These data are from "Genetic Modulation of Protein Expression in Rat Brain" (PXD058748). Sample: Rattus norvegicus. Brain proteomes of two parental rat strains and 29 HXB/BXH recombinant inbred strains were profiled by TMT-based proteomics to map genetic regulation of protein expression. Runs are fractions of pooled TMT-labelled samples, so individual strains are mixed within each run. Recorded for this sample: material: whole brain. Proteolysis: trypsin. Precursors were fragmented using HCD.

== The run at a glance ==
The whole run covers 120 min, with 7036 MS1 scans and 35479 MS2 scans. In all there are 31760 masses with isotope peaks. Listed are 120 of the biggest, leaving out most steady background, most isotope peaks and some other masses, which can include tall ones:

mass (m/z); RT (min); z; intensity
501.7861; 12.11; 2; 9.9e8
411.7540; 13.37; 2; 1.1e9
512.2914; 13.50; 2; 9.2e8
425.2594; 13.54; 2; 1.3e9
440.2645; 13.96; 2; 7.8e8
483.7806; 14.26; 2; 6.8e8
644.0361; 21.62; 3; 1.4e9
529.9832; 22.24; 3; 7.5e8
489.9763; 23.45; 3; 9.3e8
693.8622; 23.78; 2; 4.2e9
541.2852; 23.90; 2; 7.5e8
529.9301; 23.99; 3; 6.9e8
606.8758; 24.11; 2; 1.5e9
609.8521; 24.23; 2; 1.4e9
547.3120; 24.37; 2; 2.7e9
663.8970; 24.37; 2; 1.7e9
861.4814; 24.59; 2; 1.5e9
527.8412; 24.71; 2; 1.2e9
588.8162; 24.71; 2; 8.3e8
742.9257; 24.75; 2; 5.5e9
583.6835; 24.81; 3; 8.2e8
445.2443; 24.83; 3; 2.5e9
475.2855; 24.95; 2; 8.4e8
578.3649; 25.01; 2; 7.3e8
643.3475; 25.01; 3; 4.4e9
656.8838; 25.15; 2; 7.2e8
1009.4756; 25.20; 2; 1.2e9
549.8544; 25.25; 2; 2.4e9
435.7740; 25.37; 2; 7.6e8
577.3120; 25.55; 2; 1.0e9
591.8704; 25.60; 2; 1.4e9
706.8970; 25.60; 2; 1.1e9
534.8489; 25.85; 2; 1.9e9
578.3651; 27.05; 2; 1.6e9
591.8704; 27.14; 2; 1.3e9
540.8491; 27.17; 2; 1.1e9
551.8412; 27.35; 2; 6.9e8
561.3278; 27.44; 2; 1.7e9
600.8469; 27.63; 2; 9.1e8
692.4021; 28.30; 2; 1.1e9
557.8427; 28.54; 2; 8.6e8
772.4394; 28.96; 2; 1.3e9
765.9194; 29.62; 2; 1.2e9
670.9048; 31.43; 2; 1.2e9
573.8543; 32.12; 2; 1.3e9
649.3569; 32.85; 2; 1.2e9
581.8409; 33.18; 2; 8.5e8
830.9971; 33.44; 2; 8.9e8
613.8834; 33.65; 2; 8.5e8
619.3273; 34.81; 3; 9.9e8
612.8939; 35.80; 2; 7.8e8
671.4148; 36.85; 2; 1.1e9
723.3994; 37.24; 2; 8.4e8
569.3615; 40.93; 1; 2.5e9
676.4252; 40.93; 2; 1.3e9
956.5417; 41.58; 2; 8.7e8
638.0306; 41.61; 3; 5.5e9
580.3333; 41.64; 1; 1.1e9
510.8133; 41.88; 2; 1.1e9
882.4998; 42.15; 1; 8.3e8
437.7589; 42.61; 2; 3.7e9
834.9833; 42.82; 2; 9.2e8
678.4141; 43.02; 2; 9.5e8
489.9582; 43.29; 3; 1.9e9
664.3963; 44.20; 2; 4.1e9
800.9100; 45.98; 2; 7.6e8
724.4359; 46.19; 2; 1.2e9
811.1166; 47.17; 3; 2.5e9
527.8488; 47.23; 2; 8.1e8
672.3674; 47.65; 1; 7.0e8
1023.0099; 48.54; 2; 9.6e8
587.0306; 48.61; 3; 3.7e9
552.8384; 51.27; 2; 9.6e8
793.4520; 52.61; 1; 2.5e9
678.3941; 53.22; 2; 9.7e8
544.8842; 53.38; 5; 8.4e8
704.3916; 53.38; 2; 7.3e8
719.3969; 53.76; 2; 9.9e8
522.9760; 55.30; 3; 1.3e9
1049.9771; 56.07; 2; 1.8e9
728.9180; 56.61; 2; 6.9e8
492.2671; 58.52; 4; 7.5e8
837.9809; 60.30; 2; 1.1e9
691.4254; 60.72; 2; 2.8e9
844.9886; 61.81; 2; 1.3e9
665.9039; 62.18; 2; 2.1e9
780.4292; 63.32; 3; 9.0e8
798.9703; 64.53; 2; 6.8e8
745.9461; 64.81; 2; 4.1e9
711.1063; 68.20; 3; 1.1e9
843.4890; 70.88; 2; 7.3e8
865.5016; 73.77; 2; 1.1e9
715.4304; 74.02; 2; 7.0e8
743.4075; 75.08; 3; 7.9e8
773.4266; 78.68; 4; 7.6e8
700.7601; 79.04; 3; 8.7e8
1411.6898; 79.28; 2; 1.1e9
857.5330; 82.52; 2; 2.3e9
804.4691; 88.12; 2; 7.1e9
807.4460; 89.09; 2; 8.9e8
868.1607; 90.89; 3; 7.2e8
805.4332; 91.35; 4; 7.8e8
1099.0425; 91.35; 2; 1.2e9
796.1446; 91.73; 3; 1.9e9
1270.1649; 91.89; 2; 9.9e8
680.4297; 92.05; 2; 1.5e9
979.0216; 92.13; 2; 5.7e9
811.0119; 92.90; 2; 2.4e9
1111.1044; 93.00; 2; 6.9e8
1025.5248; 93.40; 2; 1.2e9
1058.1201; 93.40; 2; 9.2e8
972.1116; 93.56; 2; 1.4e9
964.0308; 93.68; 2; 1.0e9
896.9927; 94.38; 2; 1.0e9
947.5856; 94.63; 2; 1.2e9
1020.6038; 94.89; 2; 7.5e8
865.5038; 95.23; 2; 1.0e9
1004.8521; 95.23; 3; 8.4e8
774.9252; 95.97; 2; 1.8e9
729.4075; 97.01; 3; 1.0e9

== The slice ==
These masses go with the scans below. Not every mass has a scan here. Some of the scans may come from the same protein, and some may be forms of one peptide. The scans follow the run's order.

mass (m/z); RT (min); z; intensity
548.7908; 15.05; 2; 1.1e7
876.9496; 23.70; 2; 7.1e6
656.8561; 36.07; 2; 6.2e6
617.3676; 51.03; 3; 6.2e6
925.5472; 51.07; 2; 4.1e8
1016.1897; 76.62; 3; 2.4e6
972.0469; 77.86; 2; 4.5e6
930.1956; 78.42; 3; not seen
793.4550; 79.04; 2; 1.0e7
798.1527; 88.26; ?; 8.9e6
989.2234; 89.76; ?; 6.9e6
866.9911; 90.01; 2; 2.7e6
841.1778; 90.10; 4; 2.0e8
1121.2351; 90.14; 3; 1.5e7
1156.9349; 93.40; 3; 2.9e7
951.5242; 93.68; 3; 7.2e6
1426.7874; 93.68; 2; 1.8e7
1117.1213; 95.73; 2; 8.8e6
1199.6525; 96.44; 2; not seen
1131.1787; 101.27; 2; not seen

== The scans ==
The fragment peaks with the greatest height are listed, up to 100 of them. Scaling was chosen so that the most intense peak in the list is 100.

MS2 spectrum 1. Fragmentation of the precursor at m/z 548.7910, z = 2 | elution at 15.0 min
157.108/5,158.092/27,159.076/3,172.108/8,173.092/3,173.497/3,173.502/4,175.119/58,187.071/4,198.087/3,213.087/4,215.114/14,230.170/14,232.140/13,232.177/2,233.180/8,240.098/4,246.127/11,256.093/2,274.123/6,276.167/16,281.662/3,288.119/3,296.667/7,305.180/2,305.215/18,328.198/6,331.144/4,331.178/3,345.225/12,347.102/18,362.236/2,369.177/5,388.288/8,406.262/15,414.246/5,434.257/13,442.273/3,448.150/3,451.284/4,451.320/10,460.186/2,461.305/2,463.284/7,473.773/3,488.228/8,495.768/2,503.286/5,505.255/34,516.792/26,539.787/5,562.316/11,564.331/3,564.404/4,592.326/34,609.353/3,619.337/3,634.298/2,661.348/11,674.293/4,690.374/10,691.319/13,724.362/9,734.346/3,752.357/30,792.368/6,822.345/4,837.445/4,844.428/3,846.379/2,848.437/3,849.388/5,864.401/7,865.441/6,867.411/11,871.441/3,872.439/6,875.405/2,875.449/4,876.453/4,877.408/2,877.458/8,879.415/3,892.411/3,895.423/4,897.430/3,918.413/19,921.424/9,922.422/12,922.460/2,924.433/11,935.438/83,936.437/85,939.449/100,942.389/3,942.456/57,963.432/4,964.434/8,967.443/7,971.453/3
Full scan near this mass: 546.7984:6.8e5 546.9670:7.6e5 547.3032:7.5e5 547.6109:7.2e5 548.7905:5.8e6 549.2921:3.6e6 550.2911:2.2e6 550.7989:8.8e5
Marked peaks:
m/z 157.11: y1-H2O
m/z 158.09: y1-NH3
m/z 175.12: y1
m/z 215.11: y2-NH3
m/z 232.14: y2
m/z 305.22: whole tag
m/z 328.20: y3-NH3
m/z 331.14: C[Carbamidomethyl]LG internal
m/z 345.23: y3
m/z 347.10: GEC[Carbamidomethyl] internal
m/z 406.26: b1
m/z 460.19: GEC[Carbamidomethyl]L internal
m/z 463.28: b2
m/z 488.23: y4-NH3
m/z 505.26: y4
m/z 539.79: prec-H2O++
m/z 564.33: a3
m/z 592.33: b3
m/z 634.30: y5
m/z 674.29: y6-NH3
m/z 691.32: y6
m/z 724.36: a4
m/z 734.35: b4-H2O
m/z 752.36: b4
m/z 837.45: a5
m/z 865.44: b5
m/z 922.46: b6
Plausible peptides: {"[TMTpro]-TGEC[Carbamidomethyl]LGR": "99%"}
Protein: Apical junction component 1 homolog (Ajm1, D3ZTF0)

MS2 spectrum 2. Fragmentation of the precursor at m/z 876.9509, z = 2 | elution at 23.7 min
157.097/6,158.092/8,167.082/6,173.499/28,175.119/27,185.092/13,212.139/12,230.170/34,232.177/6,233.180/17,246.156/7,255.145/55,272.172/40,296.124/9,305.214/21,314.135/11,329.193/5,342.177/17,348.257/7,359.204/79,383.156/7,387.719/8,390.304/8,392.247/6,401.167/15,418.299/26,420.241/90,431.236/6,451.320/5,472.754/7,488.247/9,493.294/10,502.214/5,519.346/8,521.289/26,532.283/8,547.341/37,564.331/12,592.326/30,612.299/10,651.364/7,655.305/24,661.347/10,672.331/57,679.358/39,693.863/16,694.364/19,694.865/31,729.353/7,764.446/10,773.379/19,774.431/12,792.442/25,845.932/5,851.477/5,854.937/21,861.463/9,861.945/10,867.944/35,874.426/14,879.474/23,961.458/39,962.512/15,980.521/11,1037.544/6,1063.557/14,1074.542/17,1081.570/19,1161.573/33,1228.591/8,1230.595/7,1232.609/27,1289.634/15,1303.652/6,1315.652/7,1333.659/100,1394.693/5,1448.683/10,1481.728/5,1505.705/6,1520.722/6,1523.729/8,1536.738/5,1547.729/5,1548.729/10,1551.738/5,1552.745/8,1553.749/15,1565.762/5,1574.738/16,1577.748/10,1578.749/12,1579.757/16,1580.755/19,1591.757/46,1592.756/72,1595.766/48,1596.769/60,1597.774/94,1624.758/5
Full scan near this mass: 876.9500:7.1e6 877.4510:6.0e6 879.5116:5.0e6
Marked peaks:
m/z 157.10: PS-CO internal
m/z 158.09: y1-NH3
m/z 167.08: PS-H2O internal
m/z 175.12: y1
m/z 185.09: PS internal
m/z 255.15: y2-NH3
m/z 272.17: y2
m/z 296.12: PSE-H2O internal
m/z 305.21: whole tag
m/z 314.14: PSE internal
m/z 342.18: y3-NH3
m/z 359.20: y3
m/z 392.25: a1
m/z 401.17: PSES internal
m/z 420.24: b1
m/z 488.25: y4
m/z 493.29: a2
m/z 521.29: b2
m/z 564.33: a3
m/z 592.33: b3
m/z 651.36: a4
m/z 655.31: y6-NH3
m/z 661.35: b4-H2O
m/z 672.33: y6
m/z 679.36: b4
m/z 764.45: a5
m/z 773.38: y7
m/z 774.43: b5-H2O
m/z 792.44: b5
m/z 851.48: a6
m/z 861.46: b6-H2O
m/z 867.94: prec-H2O++
m/z 874.43: y8
m/z 879.47: b6
m/z 961.46: y9
m/z 962.51: b7-H2O
m/z 980.52: b7
m/z 1063.56: b8-H2O
m/z 1074.54: y10
m/z 1081.57: b8
m/z 1161.57: y11
m/z 1232.61: y12
m/z 1315.65: y13-H2O
m/z 1333.66: y13
m/z 1394.69: b11
m/z 1481.73: b12
Plausible peptides: {"[TMTpro]-DTASLSTTPSESPR": "99%"}
Protein: Gephyrin (Gphn, Q03555)

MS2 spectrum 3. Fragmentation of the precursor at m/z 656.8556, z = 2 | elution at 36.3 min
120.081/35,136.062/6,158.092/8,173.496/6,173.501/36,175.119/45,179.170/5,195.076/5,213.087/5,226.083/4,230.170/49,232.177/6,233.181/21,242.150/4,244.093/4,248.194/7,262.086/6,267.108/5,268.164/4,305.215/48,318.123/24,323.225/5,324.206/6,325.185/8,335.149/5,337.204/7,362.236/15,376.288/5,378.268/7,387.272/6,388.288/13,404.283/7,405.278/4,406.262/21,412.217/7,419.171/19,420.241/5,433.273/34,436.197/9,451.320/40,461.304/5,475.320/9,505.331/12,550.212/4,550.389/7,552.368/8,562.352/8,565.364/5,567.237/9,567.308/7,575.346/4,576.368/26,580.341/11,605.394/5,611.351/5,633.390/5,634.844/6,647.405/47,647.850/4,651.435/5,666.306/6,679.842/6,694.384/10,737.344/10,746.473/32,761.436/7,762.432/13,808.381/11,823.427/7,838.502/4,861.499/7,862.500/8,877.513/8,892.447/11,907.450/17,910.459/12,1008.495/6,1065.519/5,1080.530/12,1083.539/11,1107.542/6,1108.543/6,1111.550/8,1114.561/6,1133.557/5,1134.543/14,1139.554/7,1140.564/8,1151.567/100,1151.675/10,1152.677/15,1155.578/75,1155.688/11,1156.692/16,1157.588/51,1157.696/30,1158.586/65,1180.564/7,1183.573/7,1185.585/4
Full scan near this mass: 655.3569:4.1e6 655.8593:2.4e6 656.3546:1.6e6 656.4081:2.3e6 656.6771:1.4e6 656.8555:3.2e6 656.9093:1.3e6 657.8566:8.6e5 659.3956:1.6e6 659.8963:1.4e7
Marked peaks:
m/z 158.09: y1-NH3
m/z 175.12: y1
m/z 242.15: VAA internal
m/z 305.22: whole tag
m/z 318.12: y2-NH3
m/z 335.15: y2
m/z 378.27: a1
m/z 406.26: b1
m/z 419.17: y3-NH3
m/z 436.20: y3
m/z 505.33: b2
m/z 550.21: y4-NH3
m/z 567.24: y4
m/z 576.37: b3
m/z 647.41: b4
m/z 647.85: prec-H2O++
m/z 666.31: y5
m/z 737.34: y6
m/z 746.47: b5
m/z 808.38: y7
m/z 877.51: b6
m/z 907.45: y8
Plausible peptides: {"[TMTpro]-TVAAVMTC[Carbamidomethyl]R": "99%"}
Protein: ER membrane protein complex subunit 1 (Emc1, A0A8I5ZYA8)

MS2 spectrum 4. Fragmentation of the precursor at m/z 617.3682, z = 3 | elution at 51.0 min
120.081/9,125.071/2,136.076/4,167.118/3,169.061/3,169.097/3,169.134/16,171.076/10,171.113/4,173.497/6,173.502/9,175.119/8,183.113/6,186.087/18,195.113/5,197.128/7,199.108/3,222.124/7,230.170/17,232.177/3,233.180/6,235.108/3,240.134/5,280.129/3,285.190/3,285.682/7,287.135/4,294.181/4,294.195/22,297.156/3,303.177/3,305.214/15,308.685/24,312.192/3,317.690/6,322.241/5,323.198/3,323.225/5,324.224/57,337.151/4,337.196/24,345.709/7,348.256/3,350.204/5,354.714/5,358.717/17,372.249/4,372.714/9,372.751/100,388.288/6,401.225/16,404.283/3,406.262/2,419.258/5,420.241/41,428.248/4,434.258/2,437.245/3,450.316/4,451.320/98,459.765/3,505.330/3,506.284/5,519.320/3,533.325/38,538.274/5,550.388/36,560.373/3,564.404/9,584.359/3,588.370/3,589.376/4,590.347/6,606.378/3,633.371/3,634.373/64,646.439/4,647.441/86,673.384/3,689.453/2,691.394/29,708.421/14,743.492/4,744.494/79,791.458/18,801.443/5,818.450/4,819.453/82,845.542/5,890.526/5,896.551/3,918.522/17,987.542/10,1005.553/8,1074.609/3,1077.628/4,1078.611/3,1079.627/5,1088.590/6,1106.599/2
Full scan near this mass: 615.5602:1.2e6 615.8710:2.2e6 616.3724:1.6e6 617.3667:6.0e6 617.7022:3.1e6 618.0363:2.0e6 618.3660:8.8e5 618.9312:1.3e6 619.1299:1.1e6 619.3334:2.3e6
Marked peaks:
m/z 167.12: PP-CO internal
m/z 169.13: PV-CO internal
m/z 171.11: TP-CO internal
m/z 186.09: GQ internal
m/z 195.11: PP internal
m/z 197.13: PV internal
m/z 199.11: TP internal
m/z 287.14: TGQ internal
m/z 294.18: PPV internal
m/z 305.21: whole tag
m/z 324.22: y3++
m/z 372.75: y4++
m/z 420.24: b1
m/z 451.32: y1
m/z 505.33: a2
m/z 533.33: b2
m/z 550.39: y2
m/z 606.38: a3
m/z 634.37: b3
m/z 647.44: y3
m/z 673.38: b4-H2O
m/z 691.39: b4
m/z 744.49: y4
m/z 791.46: a5
m/z 801.44: b5-H2O
m/z 819.45: b5
m/z 845.54: y5
m/z 890.53: a6
m/z 918.52: b6
m/z 987.54: b7-H2O
m/z 1005.55: b7
m/z 1078.61: a8
m/z 1088.59: b8-H2O
m/z 1106.60: b8
Plausible peptides: {"[TMTpro]-DLTGQVSTPPVK[TMTpro]": "99%"}
Protein: Microtubule-associated protein 1B (Map1b, P15205)

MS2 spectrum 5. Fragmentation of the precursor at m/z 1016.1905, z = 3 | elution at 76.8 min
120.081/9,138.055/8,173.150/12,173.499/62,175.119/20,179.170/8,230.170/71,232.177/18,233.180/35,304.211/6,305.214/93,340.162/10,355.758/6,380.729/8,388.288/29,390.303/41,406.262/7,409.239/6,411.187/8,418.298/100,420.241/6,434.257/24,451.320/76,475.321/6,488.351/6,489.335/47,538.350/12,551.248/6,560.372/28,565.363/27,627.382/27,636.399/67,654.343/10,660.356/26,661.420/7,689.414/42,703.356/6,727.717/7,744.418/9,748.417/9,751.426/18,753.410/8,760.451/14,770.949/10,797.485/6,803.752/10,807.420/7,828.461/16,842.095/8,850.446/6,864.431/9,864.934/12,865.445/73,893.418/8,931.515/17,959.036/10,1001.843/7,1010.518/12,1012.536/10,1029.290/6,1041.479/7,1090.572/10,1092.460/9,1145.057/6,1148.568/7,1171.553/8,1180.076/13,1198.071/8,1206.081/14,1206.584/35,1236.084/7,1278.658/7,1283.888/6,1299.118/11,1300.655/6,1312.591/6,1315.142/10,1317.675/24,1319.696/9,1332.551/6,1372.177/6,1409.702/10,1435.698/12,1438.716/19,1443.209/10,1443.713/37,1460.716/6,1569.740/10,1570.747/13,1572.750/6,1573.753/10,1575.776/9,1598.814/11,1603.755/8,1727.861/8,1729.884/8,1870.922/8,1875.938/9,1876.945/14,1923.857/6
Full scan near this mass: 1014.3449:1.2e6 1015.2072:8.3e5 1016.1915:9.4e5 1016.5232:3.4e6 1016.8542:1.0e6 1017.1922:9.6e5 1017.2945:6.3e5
Marked peaks:
m/z 120.08: imm. F
m/z 305.21: whole tag
m/z 390.30: a1
m/z 411.19: PPTD internal
m/z 418.30: b1
m/z 451.32: y1
m/z 489.34: b2
m/z 560.37: b3
m/z 565.36: y2
m/z 636.40: y3
m/z 660.36: b10++
m/z 661.42: a4
m/z 689.41: b4
m/z 751.43: y4
m/z 760.45: b5
m/z 864.43: y13++
m/z 864.93: y13++ isotope
m/z 865.45: b14++
m/z 931.52: b7
m/z 1010.52: prec-NH3+++
m/z 1012.54: y6
m/z 1148.57: b19++
m/z 1206.08: b20++
m/z 1206.58: b20++ isotope
m/z 1300.66: y9-NH3
m/z 1315.14: y22++
m/z 1317.68: y9
m/z 1319.70: b10
m/z 1727.86: y13
m/z 1729.88: b14
m/z 1870.92: b16-NH3
Plausible peptides: {"[TMTpro]-LAAEAGNMTRPPTDASFNFDANK[TMTpro]": "99%"}
Protein: Dystrobrevin beta (Dtnb, P84060)

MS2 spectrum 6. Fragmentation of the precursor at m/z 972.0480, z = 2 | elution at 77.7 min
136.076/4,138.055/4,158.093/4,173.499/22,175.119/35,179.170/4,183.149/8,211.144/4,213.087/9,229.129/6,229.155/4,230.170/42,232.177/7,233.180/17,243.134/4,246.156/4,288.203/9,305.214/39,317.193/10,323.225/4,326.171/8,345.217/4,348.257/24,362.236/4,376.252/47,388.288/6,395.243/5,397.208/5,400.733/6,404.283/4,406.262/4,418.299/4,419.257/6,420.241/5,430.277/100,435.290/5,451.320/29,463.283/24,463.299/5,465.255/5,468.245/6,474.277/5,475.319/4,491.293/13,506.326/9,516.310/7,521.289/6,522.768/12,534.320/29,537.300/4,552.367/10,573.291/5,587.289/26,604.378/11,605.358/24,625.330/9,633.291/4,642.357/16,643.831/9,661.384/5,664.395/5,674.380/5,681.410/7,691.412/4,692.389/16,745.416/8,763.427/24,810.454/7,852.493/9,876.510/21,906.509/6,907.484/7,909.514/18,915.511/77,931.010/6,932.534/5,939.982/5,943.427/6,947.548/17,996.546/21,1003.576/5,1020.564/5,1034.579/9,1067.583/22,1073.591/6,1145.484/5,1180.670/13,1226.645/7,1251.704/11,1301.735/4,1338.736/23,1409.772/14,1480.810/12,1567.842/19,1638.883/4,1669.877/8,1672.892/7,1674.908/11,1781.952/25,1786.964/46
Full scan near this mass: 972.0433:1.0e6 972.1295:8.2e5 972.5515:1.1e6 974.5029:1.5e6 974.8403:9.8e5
Marked peaks:
m/z 158.09: y1-NH3
m/z 175.12: y1
m/z 183.15: PL-CO internal
m/z 211.14: PL internal
m/z 213.09: PD internal
m/z 229.13: y2-NH3
m/z 246.16: y2
m/z 305.21: whole tag
m/z 317.19: y3
m/z 326.17: LPD internal
m/z 348.26: a1
m/z 376.25: b1
m/z 397.21: PDLA internal
m/z 430.28: y4
m/z 435.29: a2
m/z 463.28: b2
m/z 468.25: PDLAA internal
m/z 506.33: a3
m/z 516.31: b3-H2O
m/z 534.32: b3
m/z 605.36: b4
m/z 625.33: y6-NH3
m/z 642.36: y6
m/z 664.40: a5
m/z 674.38: b5-H2O
m/z 692.39: b5
m/z 745.42: b6-H2O
m/z 763.43: b6
m/z 852.49: y8
m/z 876.51: b7
m/z 909.51: y9
m/z 947.55: b8
m/z 996.55: y10
m/z 1034.58: b9
m/z 1067.58: y11
m/z 1073.59: b10-H2O
m/z 1180.67: y12
m/z 1251.70: y13
m/z 1301.74: b12
m/z 1338.74: y14
m/z 1409.77: y15
m/z 1480.81: y16
m/z 1567.84: y17
Plausible peptides: {"[TMTpro]-ASAASALASGPLPDLAAR": "99%"}
Protein: UDP-N-acetylhexosamine pyrophosphorylase-like protein 1 (Uap1l1, B5DEH4)

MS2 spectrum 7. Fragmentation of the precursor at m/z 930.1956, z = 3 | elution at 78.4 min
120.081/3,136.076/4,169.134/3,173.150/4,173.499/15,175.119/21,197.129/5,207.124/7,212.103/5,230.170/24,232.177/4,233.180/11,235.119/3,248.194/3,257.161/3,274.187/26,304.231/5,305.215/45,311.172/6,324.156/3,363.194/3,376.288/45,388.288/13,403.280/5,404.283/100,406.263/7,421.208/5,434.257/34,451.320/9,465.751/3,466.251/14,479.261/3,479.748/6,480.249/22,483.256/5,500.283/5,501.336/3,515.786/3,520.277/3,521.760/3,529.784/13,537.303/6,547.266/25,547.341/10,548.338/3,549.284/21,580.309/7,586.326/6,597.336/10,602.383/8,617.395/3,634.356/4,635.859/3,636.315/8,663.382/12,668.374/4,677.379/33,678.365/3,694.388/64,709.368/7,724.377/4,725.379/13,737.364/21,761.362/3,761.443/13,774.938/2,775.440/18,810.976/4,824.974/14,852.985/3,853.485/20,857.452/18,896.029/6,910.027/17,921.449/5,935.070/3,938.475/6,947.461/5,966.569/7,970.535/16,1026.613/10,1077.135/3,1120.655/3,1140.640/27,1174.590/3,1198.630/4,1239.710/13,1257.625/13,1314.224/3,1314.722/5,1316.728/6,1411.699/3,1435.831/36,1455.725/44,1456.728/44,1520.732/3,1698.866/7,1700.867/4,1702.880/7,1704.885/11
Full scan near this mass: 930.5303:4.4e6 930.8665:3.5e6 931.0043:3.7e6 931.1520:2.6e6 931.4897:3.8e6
Marked peaks:
m/z 136.08: imm. Y
m/z 169.13: PV-CO internal
m/z 175.12: y1
m/z 197.13: PV internal
m/z 257.16: y2-NH3
m/z 274.19: y2
m/z 305.22: whole tag
m/z 324.16: PPE internal
m/z 406.26: a1
m/z 421.21: PPPE internal
m/z 434.26: b1
m/z 483.26: y4-NH3
m/z 500.28: y4
m/z 520.28: PPPEV internal
m/z 549.28: b2
m/z 580.31: y5-NH3
m/z 597.34: y5
m/z 617.40: PSK[TMTpro] internal
m/z 636.32: b3
m/z 668.37: b7-H2O++
m/z 677.38: b7++
m/z 694.39: y6
m/z 709.37: a4
m/z 737.36: b4
m/z 775.44: b9++
m/z 824.97: b10++
m/z 853.49: b11++
m/z 857.45: y7
m/z 910.03: b12++
m/z 921.45: b6
m/z 966.57: b13++
m/z 970.54: y8
m/z 1026.61: y16++
m/z 1077.14: y17++
m/z 1120.66: y18++
m/z 1140.64: y10
m/z 1239.71: y11
m/z 1435.83: y13
Plausible peptides: {"[TMTpro]-EDSTPSK[TMTpro]PVVGIIYPPPEVR": "99%"}
Protein: Splicing factor 3A subunit 1 (Sf3a1, D3ZQM0)

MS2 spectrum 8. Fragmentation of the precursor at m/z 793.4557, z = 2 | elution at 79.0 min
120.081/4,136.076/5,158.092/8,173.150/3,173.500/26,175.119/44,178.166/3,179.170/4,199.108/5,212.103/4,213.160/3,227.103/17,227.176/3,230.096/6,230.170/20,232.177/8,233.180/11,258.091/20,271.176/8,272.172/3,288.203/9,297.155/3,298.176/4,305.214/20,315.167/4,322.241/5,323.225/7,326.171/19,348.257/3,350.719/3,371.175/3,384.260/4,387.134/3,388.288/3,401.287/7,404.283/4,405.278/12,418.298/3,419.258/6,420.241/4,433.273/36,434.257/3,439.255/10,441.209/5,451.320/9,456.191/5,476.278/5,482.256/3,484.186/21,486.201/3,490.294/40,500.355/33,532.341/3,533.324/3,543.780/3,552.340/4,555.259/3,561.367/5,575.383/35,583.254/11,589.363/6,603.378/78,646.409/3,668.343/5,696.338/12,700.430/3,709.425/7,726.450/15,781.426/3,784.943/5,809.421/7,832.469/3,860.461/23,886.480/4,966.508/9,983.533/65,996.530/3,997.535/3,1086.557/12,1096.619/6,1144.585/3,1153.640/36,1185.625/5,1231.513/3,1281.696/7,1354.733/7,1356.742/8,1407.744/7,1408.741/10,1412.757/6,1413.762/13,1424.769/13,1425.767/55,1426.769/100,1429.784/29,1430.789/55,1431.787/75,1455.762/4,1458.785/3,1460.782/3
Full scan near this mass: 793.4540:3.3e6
Marked peaks:
m/z 158.09: y1-NH3
m/z 175.12: y1
m/z 271.18: y2-NH3
m/z 288.20: y2
m/z 305.21: whole tag
m/z 326.17: PEV internal
m/z 371.18: LPC[Carbamidomethyl] internal
m/z 384.26: y3-NH3
m/z 387.13: C[Carbamidomethyl]PE internal
m/z 401.29: y3
m/z 405.28: a1
m/z 433.27: b1
m/z 439.26: PEVL internal
m/z 484.19: PC[Carbamidomethyl]PE internal
m/z 486.20: C[Carbamidomethyl]PEV internal
m/z 490.29: b2
m/z 500.36: y4
m/z 552.34: PEVLL internal
m/z 575.38: a3
m/z 583.25: PC[Carbamidomethyl]PEV internal
m/z 603.38: b3
m/z 696.34: PC[Carbamidomethyl]PEVL internal
m/z 700.43: b4
m/z 709.43: y6-NH3
m/z 726.45: y6
m/z 784.94: prec-NH3++
m/z 832.47: a5
m/z 860.46: b5
m/z 886.48: y7
m/z 966.51: y8-NH3
m/z 983.53: y8
m/z 1086.56: b7
m/z 1096.62: y9
m/z 1153.64: y10
m/z 1185.63: b8
Plausible peptides: {"[TMTpro]-QGLPC[Carbamidomethyl]PEVLLR": "99%"}
Protein: BAI1-associated protein 3 (Baiap3, A0ABK0LCH6)

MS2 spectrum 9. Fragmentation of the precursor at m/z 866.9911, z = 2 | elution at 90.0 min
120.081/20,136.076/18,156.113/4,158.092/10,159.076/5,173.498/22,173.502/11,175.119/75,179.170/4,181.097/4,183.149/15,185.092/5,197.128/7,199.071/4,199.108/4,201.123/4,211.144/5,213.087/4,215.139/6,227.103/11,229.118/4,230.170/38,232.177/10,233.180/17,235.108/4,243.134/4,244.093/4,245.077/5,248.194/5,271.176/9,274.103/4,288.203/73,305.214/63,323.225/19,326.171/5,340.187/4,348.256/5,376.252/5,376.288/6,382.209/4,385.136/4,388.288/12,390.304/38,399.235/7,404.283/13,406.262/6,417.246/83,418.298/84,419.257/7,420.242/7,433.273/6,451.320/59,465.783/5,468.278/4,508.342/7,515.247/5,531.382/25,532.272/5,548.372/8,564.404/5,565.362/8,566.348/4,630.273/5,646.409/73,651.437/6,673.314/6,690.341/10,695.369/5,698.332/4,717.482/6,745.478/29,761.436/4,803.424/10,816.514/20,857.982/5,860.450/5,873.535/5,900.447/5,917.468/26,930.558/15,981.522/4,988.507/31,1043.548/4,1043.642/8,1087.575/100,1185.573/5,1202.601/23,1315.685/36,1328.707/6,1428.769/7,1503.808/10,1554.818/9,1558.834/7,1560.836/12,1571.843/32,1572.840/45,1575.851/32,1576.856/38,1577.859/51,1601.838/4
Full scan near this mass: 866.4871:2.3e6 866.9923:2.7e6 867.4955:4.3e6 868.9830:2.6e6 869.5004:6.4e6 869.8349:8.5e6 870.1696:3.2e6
Marked peaks:
m/z 158.09: y1-NH3
m/z 159.08: GT internal
m/z 175.12: y1
m/z 201.12: LD-CO internal
m/z 215.14: EL-CO internal
m/z 229.12: LD internal
m/z 243.13: EL internal
m/z 245.08: DE internal
m/z 271.18: y2-NH3
m/z 274.10: GTD internal
m/z 288.20: y2
m/z 305.21: whole tag
m/z 390.30: a1
m/z 399.24: y3-H2O
m/z 417.25: y3
m/z 418.30: b1
m/z 515.25: y4-NH3
m/z 531.38: b2
m/z 532.27: y4
m/z 646.41: b3
m/z 673.31: y6-NH3
m/z 690.34: y6
m/z 717.48: a4
m/z 745.48: b4
m/z 803.42: y7
m/z 816.51: b5
m/z 857.98: prec-H2O++
m/z 860.45: y8
m/z 873.54: b6
m/z 900.45: y9-NH3
m/z 917.47: y9
m/z 930.56: b7
m/z 988.51: y10
m/z 1043.64: b8
m/z 1087.58: y11
m/z 1185.57: y12-NH3
m/z 1202.60: y12
m/z 1315.69: y13
Plausible peptides: {"[TMTpro]-LLDVAGGLGTDELR": "99%"}
Protein: LAS1-like, ribosome biogenesis factor (Las1l, A0A096MJM8)

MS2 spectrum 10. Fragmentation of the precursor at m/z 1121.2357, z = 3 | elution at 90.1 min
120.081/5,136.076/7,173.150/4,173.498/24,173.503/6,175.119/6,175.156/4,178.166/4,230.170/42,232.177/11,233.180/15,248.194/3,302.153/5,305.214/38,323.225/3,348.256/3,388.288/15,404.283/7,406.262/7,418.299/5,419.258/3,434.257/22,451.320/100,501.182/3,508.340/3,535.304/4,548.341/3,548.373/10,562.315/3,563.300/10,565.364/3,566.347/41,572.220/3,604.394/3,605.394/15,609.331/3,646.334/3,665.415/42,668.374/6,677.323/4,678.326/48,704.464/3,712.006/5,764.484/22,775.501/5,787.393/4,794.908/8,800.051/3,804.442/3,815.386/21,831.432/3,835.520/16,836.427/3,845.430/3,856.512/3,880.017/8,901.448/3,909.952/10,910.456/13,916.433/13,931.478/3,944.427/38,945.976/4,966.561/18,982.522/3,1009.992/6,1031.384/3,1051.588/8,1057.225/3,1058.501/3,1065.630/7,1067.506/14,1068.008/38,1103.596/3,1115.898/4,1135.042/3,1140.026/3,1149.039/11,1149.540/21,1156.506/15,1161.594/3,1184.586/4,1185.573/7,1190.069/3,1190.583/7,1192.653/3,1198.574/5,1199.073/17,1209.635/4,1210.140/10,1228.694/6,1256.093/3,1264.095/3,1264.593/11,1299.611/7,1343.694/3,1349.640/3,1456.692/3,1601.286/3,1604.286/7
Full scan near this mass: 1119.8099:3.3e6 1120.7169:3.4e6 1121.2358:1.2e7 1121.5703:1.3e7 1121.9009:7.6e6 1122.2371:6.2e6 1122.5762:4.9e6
Marked peaks:
m/z 136.08: imm. Y
m/z 302.15: VMA internal
m/z 305.21: whole tag
m/z 406.26: a1
m/z 434.26: b1
m/z 451.32: y1
m/z 535.30: a2
m/z 548.34: y2-H2O
m/z 563.30: b2
m/z 566.35: y2
m/z 665.42: y3
m/z 678.33: b3
m/z 764.48: y4
m/z 787.39: a4
m/z 794.91: b8++
m/z 815.39: b4
m/z 835.52: y5
m/z 836.43: b9-H2O++
m/z 845.43: b9++
m/z 901.45: b10-NH3++
m/z 909.95: b10++
m/z 910.46: b10++ isotope
m/z 916.43: a5
m/z 944.43: b5
m/z 966.56: y6
m/z 1009.99: b12++
m/z 1058.50: b13-H2O++
m/z 1065.63: y7
m/z 1067.51: b13++
m/z 1103.60: y14++
m/z 1140.03: b14-H2O++
m/z 1149.04: b14++
m/z 1149.54: b14++ isotope
m/z 1156.51: b7
m/z 1190.07: b15-NH3++
m/z 1198.57: b15++
m/z 1209.64: y16++
m/z 1210.14: y16++ isotope
m/z 1228.69: y8
m/z 1264.10: b16++
m/z 1299.61: b17++
Plausible peptides: {"[TMTpro]-EEDHEPDK[TMTpro]TEAEDYVMAVVDK[TMTpro]": "99%"}
Protein: Microtubule-associated protein 1B (Map1b, P15205)

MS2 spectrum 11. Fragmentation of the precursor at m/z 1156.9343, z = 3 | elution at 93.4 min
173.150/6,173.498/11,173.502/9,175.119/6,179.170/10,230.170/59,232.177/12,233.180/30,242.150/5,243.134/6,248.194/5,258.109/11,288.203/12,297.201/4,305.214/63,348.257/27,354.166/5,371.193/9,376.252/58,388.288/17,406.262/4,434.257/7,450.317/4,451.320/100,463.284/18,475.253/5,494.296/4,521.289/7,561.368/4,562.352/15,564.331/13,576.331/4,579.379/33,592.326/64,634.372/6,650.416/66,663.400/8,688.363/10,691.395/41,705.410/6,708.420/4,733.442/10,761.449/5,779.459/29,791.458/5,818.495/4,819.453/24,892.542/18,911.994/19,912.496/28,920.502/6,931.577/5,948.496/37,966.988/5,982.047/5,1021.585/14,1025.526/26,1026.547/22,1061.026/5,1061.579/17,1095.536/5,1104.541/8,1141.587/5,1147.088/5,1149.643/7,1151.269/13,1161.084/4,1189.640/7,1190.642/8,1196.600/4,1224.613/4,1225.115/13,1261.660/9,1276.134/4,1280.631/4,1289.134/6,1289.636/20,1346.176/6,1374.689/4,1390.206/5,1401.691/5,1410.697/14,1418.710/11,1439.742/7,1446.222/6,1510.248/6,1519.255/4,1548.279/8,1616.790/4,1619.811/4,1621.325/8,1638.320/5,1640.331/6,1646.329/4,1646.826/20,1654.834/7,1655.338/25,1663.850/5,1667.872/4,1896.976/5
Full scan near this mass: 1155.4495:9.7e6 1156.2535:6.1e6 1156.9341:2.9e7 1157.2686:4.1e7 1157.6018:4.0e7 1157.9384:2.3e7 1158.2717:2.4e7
Marked peaks:
m/z 242.15: LQ internal
m/z 243.13: EL internal
m/z 258.11: QE internal
m/z 305.21: whole tag
m/z 348.26: a1
m/z 371.19: QEL internal
m/z 376.25: b1
m/z 451.32: y1
m/z 463.28: b2
m/z 561.37: y2-H2O
m/z 562.35: y2-NH3
m/z 564.33: a3
m/z 579.38: y2
m/z 592.33: b3
m/z 650.42: y3
m/z 663.40: a4
m/z 691.40: b4
m/z 761.45: y4-H2O
m/z 779.46: y4
m/z 791.46: a5
m/z 819.45: b5
m/z 892.54: y5
m/z 911.99: y13++
m/z 912.50: y13++ isotope
m/z 920.50: a6
m/z 948.50: b6
m/z 1021.59: y6
m/z 1061.58: b7
m/z 1095.54: b17-NH3++
m/z 1149.64: y7
m/z 1151.27: prec-NH3+++
m/z 1189.64: b8
m/z 1190.64: b8 isotope
m/z 1224.61: b19++
m/z 1280.63: b20-NH3++
m/z 1289.13: b20++
m/z 1401.69: b10-NH3
m/z 1418.71: b10
m/z 1646.83: b12
Plausible peptides: {"[TMTpro]-ASEVQELQNDLDRETSSLQELEAQK[TMTpro]": "99%"}
Protein: Epidermal growth factor receptor substrate 15-like 1 (Eps15l1, A0A8I6A726)

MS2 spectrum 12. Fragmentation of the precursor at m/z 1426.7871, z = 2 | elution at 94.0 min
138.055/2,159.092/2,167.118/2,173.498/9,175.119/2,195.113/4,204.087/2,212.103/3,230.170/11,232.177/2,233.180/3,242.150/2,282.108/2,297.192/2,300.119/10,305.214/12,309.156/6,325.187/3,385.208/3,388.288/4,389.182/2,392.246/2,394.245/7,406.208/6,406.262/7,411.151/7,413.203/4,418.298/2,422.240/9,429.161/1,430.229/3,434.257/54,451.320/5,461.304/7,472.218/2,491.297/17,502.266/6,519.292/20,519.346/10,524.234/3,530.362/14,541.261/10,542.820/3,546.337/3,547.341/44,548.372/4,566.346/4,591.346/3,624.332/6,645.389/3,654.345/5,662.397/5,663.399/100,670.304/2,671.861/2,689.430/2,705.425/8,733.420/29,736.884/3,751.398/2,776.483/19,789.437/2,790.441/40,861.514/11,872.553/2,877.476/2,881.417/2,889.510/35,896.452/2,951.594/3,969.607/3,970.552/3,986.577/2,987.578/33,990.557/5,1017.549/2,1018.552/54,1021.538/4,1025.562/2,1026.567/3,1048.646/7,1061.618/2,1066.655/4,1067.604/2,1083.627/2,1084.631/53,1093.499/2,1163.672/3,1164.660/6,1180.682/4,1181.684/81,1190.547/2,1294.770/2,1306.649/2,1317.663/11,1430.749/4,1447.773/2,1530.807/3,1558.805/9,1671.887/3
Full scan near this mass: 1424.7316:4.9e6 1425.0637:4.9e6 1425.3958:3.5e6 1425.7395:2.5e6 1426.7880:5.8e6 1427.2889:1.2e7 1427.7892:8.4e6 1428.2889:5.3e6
Marked peaks:
m/z 159.09: imm. W
m/z 167.12: PP-CO internal
m/z 195.11: PP internal
m/z 212.10: PN internal
m/z 242.15: LQ internal
m/z 282.11: PSD-H2O internal
m/z 300.12: PSD internal
m/z 305.21: whole tag
m/z 309.16: PPN internal
m/z 325.19: PNL internal
m/z 406.21: PPPN internal
m/z 406.26: a1
m/z 413.20: VEPS internal
m/z 422.24: PPNL internal
m/z 429.16: EPSD internal
m/z 434.26: b1
m/z 472.22: WGVE internal
m/z 519.29: PPPNL internal
m/z 519.35: a2
m/z 530.36: PK[TMTpro] internal
m/z 541.26: PSDLQ internal
m/z 547.34: b2
m/z 566.35: y2
m/z 645.39: y3-H2O
m/z 654.35: PSDLQI internal
m/z 663.40: y3
m/z 705.43: a3
m/z 733.42: b3
m/z 776.48: y4
m/z 790.44: b4
m/z 861.51: a5
m/z 889.51: b5
m/z 951.59: PPNLPK[TMTpro] internal
m/z 970.55: y6-NH3
m/z 987.58: y6
m/z 990.56: a6
m/z 1018.55: b6
m/z 1067.60: y7-NH3
m/z 1084.63: y7
m/z 1163.67: y8-H2O
m/z 1164.66: y8-NH3
m/z 1181.68: y8
m/z 1294.77: y9
m/z 1317.66: b9
m/z 1430.75: b10
m/z 1530.81: a11
m/z 1558.81: b11
m/z 1671.89: b12
Plausible peptides: {"[TMTpro]-EIWGVEPSDLQIPPPNLPK[TMTpro]D": "99%"}
Protein: Alpha-1,4 glucan phosphorylase (Pygb, A0A8I6G9W3)

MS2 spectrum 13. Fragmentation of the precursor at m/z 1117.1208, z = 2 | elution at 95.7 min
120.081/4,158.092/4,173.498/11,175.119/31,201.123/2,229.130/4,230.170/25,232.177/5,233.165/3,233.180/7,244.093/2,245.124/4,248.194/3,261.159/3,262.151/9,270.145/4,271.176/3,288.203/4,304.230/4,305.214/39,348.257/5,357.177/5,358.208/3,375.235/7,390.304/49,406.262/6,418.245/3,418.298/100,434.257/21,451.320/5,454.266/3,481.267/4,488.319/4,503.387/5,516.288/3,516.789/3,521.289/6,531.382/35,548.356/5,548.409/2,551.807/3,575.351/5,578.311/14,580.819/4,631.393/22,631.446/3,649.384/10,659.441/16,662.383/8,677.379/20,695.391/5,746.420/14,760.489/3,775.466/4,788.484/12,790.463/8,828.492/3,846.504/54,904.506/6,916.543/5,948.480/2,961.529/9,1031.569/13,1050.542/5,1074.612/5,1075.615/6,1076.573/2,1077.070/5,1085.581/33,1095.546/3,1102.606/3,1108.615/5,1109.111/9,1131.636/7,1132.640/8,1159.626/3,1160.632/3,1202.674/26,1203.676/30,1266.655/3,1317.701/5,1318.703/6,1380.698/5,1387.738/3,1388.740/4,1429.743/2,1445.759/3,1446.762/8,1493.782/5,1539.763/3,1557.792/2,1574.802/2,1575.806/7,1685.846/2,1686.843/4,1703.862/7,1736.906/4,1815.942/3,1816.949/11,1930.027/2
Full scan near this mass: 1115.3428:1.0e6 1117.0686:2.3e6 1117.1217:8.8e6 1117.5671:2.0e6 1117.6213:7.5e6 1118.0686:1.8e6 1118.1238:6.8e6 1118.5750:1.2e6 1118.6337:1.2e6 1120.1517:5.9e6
Marked peaks:
m/z 158.09: y1-NH3
m/z 175.12: y1
m/z 201.12: LS internal
m/z 244.09: QD internal
m/z 245.12: y2-NH3
m/z 262.15: y2
m/z 305.21: whole tag
m/z 357.18: DAGL internal
m/z 358.21: y3-NH3
m/z 375.24: y3
m/z 390.30: a1
m/z 418.30: b1
m/z 481.27: y9++
m/z 488.32: y4
m/z 503.39: a2
m/z 531.38: b2
m/z 575.35: y5
m/z 631.45: a3
m/z 659.44: b3
m/z 662.38: y6
m/z 760.49: a4
m/z 775.47: y7
m/z 788.48: b4
m/z 828.49: y8-H2O
m/z 846.50: y8
m/z 916.54: b5
m/z 961.53: y9
m/z 1031.57: b6
m/z 1074.61: y10
m/z 1075.62: y10 isotope
m/z 1085.58: b7-NH3
m/z 1102.61: b7
m/z 1108.62: prec-NH3++
m/z 1109.11: prec-NH3++ isotope
m/z 1131.64: y11
m/z 1132.64: y11 isotope
m/z 1159.63: b8
m/z 1160.63: b8 isotope
m/z 1202.67: y12
m/z 1203.68: y12 isotope
m/z 1317.70: y13
m/z 1318.70: y13 isotope
m/z 1387.74: b10
m/z 1388.74: b10 isotope
m/z 1445.76: y14
m/z 1574.80: y15
m/z 1685.85: y16-NH3
m/z 1686.84: y16-NH3 isotope
m/z 1815.94: y17
Plausible peptides: {"[TMTpro]-IIQEQDAGLDALSSIISR": "99%"}
Protein: Syntaxin-8 (Stx8, Q9Z2Q7)

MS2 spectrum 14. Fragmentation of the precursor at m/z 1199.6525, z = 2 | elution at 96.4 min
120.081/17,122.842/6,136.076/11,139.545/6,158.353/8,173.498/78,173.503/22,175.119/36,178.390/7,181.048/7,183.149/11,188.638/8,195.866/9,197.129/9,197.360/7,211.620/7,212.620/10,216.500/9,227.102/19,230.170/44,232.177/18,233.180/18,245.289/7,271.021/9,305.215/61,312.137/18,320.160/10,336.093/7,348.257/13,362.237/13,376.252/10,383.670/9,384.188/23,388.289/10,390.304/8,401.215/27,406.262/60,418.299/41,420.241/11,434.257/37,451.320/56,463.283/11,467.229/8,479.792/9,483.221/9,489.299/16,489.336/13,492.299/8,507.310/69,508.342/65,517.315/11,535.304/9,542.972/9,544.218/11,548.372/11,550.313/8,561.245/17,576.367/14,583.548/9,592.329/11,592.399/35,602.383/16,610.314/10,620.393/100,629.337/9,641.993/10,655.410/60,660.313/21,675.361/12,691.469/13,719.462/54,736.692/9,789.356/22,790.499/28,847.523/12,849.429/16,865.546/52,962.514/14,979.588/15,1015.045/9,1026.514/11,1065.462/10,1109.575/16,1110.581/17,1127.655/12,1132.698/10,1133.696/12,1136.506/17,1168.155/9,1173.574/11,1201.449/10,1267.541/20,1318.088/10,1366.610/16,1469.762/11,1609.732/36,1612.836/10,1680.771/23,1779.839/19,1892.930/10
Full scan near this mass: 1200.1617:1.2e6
Marked peaks:
m/z 120.08: imm. F
m/z 305.22: whole tag
m/z 406.26: a1
m/z 434.26: b1
m/z 451.32: y1
m/z 507.31: a2
m/z 508.34: y2
m/z 535.30: b2
m/z 592.33: b3
m/z 655.41: y3
m/z 675.36: b4-CH4SO
m/z 849.43: b6-CH4SO
m/z 865.55: y5
m/z 962.51: b7-CH4SO
m/z 979.59: y6
m/z 1026.51: b7
m/z 1109.58: b8-CH4SO
m/z 1110.58: b8-CH4SO isotope
m/z 1173.57: b8
m/z 1469.76: b11-CH4SO
Plausible peptides: {"[TMTpro]-ETGM[Oxidation]SSLFVFNPIFGK[TMTpro]": "99%"}
Protein: ER membrane protein complex subunit 1 (Emc1, A0A8I5ZYA8)
Further peaks fit a co-eluting peptide: [TMTpro]-TTLVAGSVVMAFEEVC[Carbamidomethyl]PER (2+), giving y1 175.12, y3 401.22, y4 561.25, b3 620.39, y5 660.31, b4 719.46, y6 789.36, b5 790.50, b6 847.52, y8 1065.46, y9 1136.51, y10 1267.54, y11 1366.61, y14 1609.73, y15 1680.77, y16 1779.84, y17 1892.93

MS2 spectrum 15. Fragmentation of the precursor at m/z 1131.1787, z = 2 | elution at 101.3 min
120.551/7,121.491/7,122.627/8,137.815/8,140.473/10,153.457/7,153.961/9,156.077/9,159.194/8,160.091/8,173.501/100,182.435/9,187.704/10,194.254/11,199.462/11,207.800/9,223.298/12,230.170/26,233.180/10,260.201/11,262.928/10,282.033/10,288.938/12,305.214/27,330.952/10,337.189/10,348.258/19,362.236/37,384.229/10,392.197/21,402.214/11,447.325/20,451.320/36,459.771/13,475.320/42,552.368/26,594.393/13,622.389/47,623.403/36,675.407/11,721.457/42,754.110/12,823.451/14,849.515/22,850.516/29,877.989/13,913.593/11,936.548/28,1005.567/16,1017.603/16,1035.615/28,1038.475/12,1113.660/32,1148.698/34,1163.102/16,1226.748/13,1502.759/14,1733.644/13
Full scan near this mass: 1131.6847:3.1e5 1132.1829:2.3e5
Marked peaks:
m/z 305.21: whole tag
m/z 362.24: b1
m/z 392.20: PFF internal
m/z 447.33: a2
m/z 451.32: y1
m/z 475.32: b2
m/z 552.37: y2
m/z 594.39: a3
m/z 622.39: b3
m/z 623.40: y3
m/z 721.46: b4
m/z 849.52: b5
m/z 936.55: b6
m/z 1017.60: b7-H2O
m/z 1035.62: b7
m/z 1113.66: y7
m/z 1148.70: b8
m/z 1226.75: y8
Plausible peptides: {"[TMTpro]-GIFVQSVLPFFVATK[TMTpro]": "99%"}
Protein: Very-long-chain 3-oxoacyl-CoA reductase (Hsd17b12, Q6P7R8)

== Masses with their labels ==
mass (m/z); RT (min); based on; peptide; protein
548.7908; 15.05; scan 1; [TMTpro]-TGEC[Carbamidomethyl]LGR; Ajm1
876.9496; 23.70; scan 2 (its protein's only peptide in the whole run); [TMTpro]-DTASLSTTPSESPR; Gphn (rests on one peptide)
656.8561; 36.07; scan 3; [TMTpro]-TVAAVMTC[Carbamidomethyl]R; Emc1
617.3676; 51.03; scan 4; [TMTpro]-DLTGQVSTPPVK[TMTpro]; Map1b
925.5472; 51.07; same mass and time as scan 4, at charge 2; [TMTpro]-DLTGQVSTPPVK[TMTpro]; Map1b
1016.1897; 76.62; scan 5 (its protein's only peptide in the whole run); [TMTpro]-LAAEAGNMTRPPTDASFNFDANK[TMTpro]; Dtnb (rests on one peptide)
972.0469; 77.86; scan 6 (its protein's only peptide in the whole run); [TMTpro]-ASAASALASGPLPDLAAR; Uap1l1 (rests on one peptide)
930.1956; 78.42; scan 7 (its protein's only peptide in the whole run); [TMTpro]-EDSTPSK[TMTpro]PVVGIIYPPPEVR; Sf3a1 (rests on one peptide)
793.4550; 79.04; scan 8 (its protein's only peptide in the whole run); [TMTpro]-QGLPC[Carbamidomethyl]PEVLLR; Baiap3 (rests on one peptide)
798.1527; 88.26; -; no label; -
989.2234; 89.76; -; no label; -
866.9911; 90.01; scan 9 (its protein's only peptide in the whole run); [TMTpro]-LLDVAGGLGTDELR; Las1l (rests on one peptide)
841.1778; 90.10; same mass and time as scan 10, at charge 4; [TMTpro]-EEDHEPDK[TMTpro]TEAEDYVMAVVDK[TMTpro]; Map1b
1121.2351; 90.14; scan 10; [TMTpro]-EEDHEPDK[TMTpro]TEAEDYVMAVVDK[TMTpro]; Map1b
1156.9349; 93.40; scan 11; [TMTpro]-ASEVQELQNDLDRETSSLQELEAQK[TMTpro]; Eps15l1
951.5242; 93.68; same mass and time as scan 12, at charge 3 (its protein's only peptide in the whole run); [TMTpro]-EIWGVEPSDLQIPPPNLPK[TMTpro]D; Pygb (rests on one peptide)
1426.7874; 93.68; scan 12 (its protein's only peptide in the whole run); [TMTpro]-EIWGVEPSDLQIPPPNLPK[TMTpro]D; Pygb (rests on one peptide)
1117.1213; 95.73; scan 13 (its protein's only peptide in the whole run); [TMTpro]-IIQEQDAGLDALSSIISR; Stx8 (rests on one peptide)
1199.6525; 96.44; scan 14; [TMTpro]-ETGM[Oxidation]SSLFVFNPIFGK[TMTpro]; Emc1
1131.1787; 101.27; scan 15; [TMTpro]-GIFVQSVLPFFVATK[TMTpro]; Hsd17b12

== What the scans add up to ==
- Scans 3 and 14: 2 peptides of ER membrane protein complex subunit 1 (Emc1, A0A8I5ZYA8). These scans cover residues 331-339 and 598-613 of its 996 residues.
- Scans 4 and 10: 2 peptides of Microtubule-associated protein 1B (Map1b, P15205). These scans cover residues 520-531 and 1025-1045 of its 2461 residues.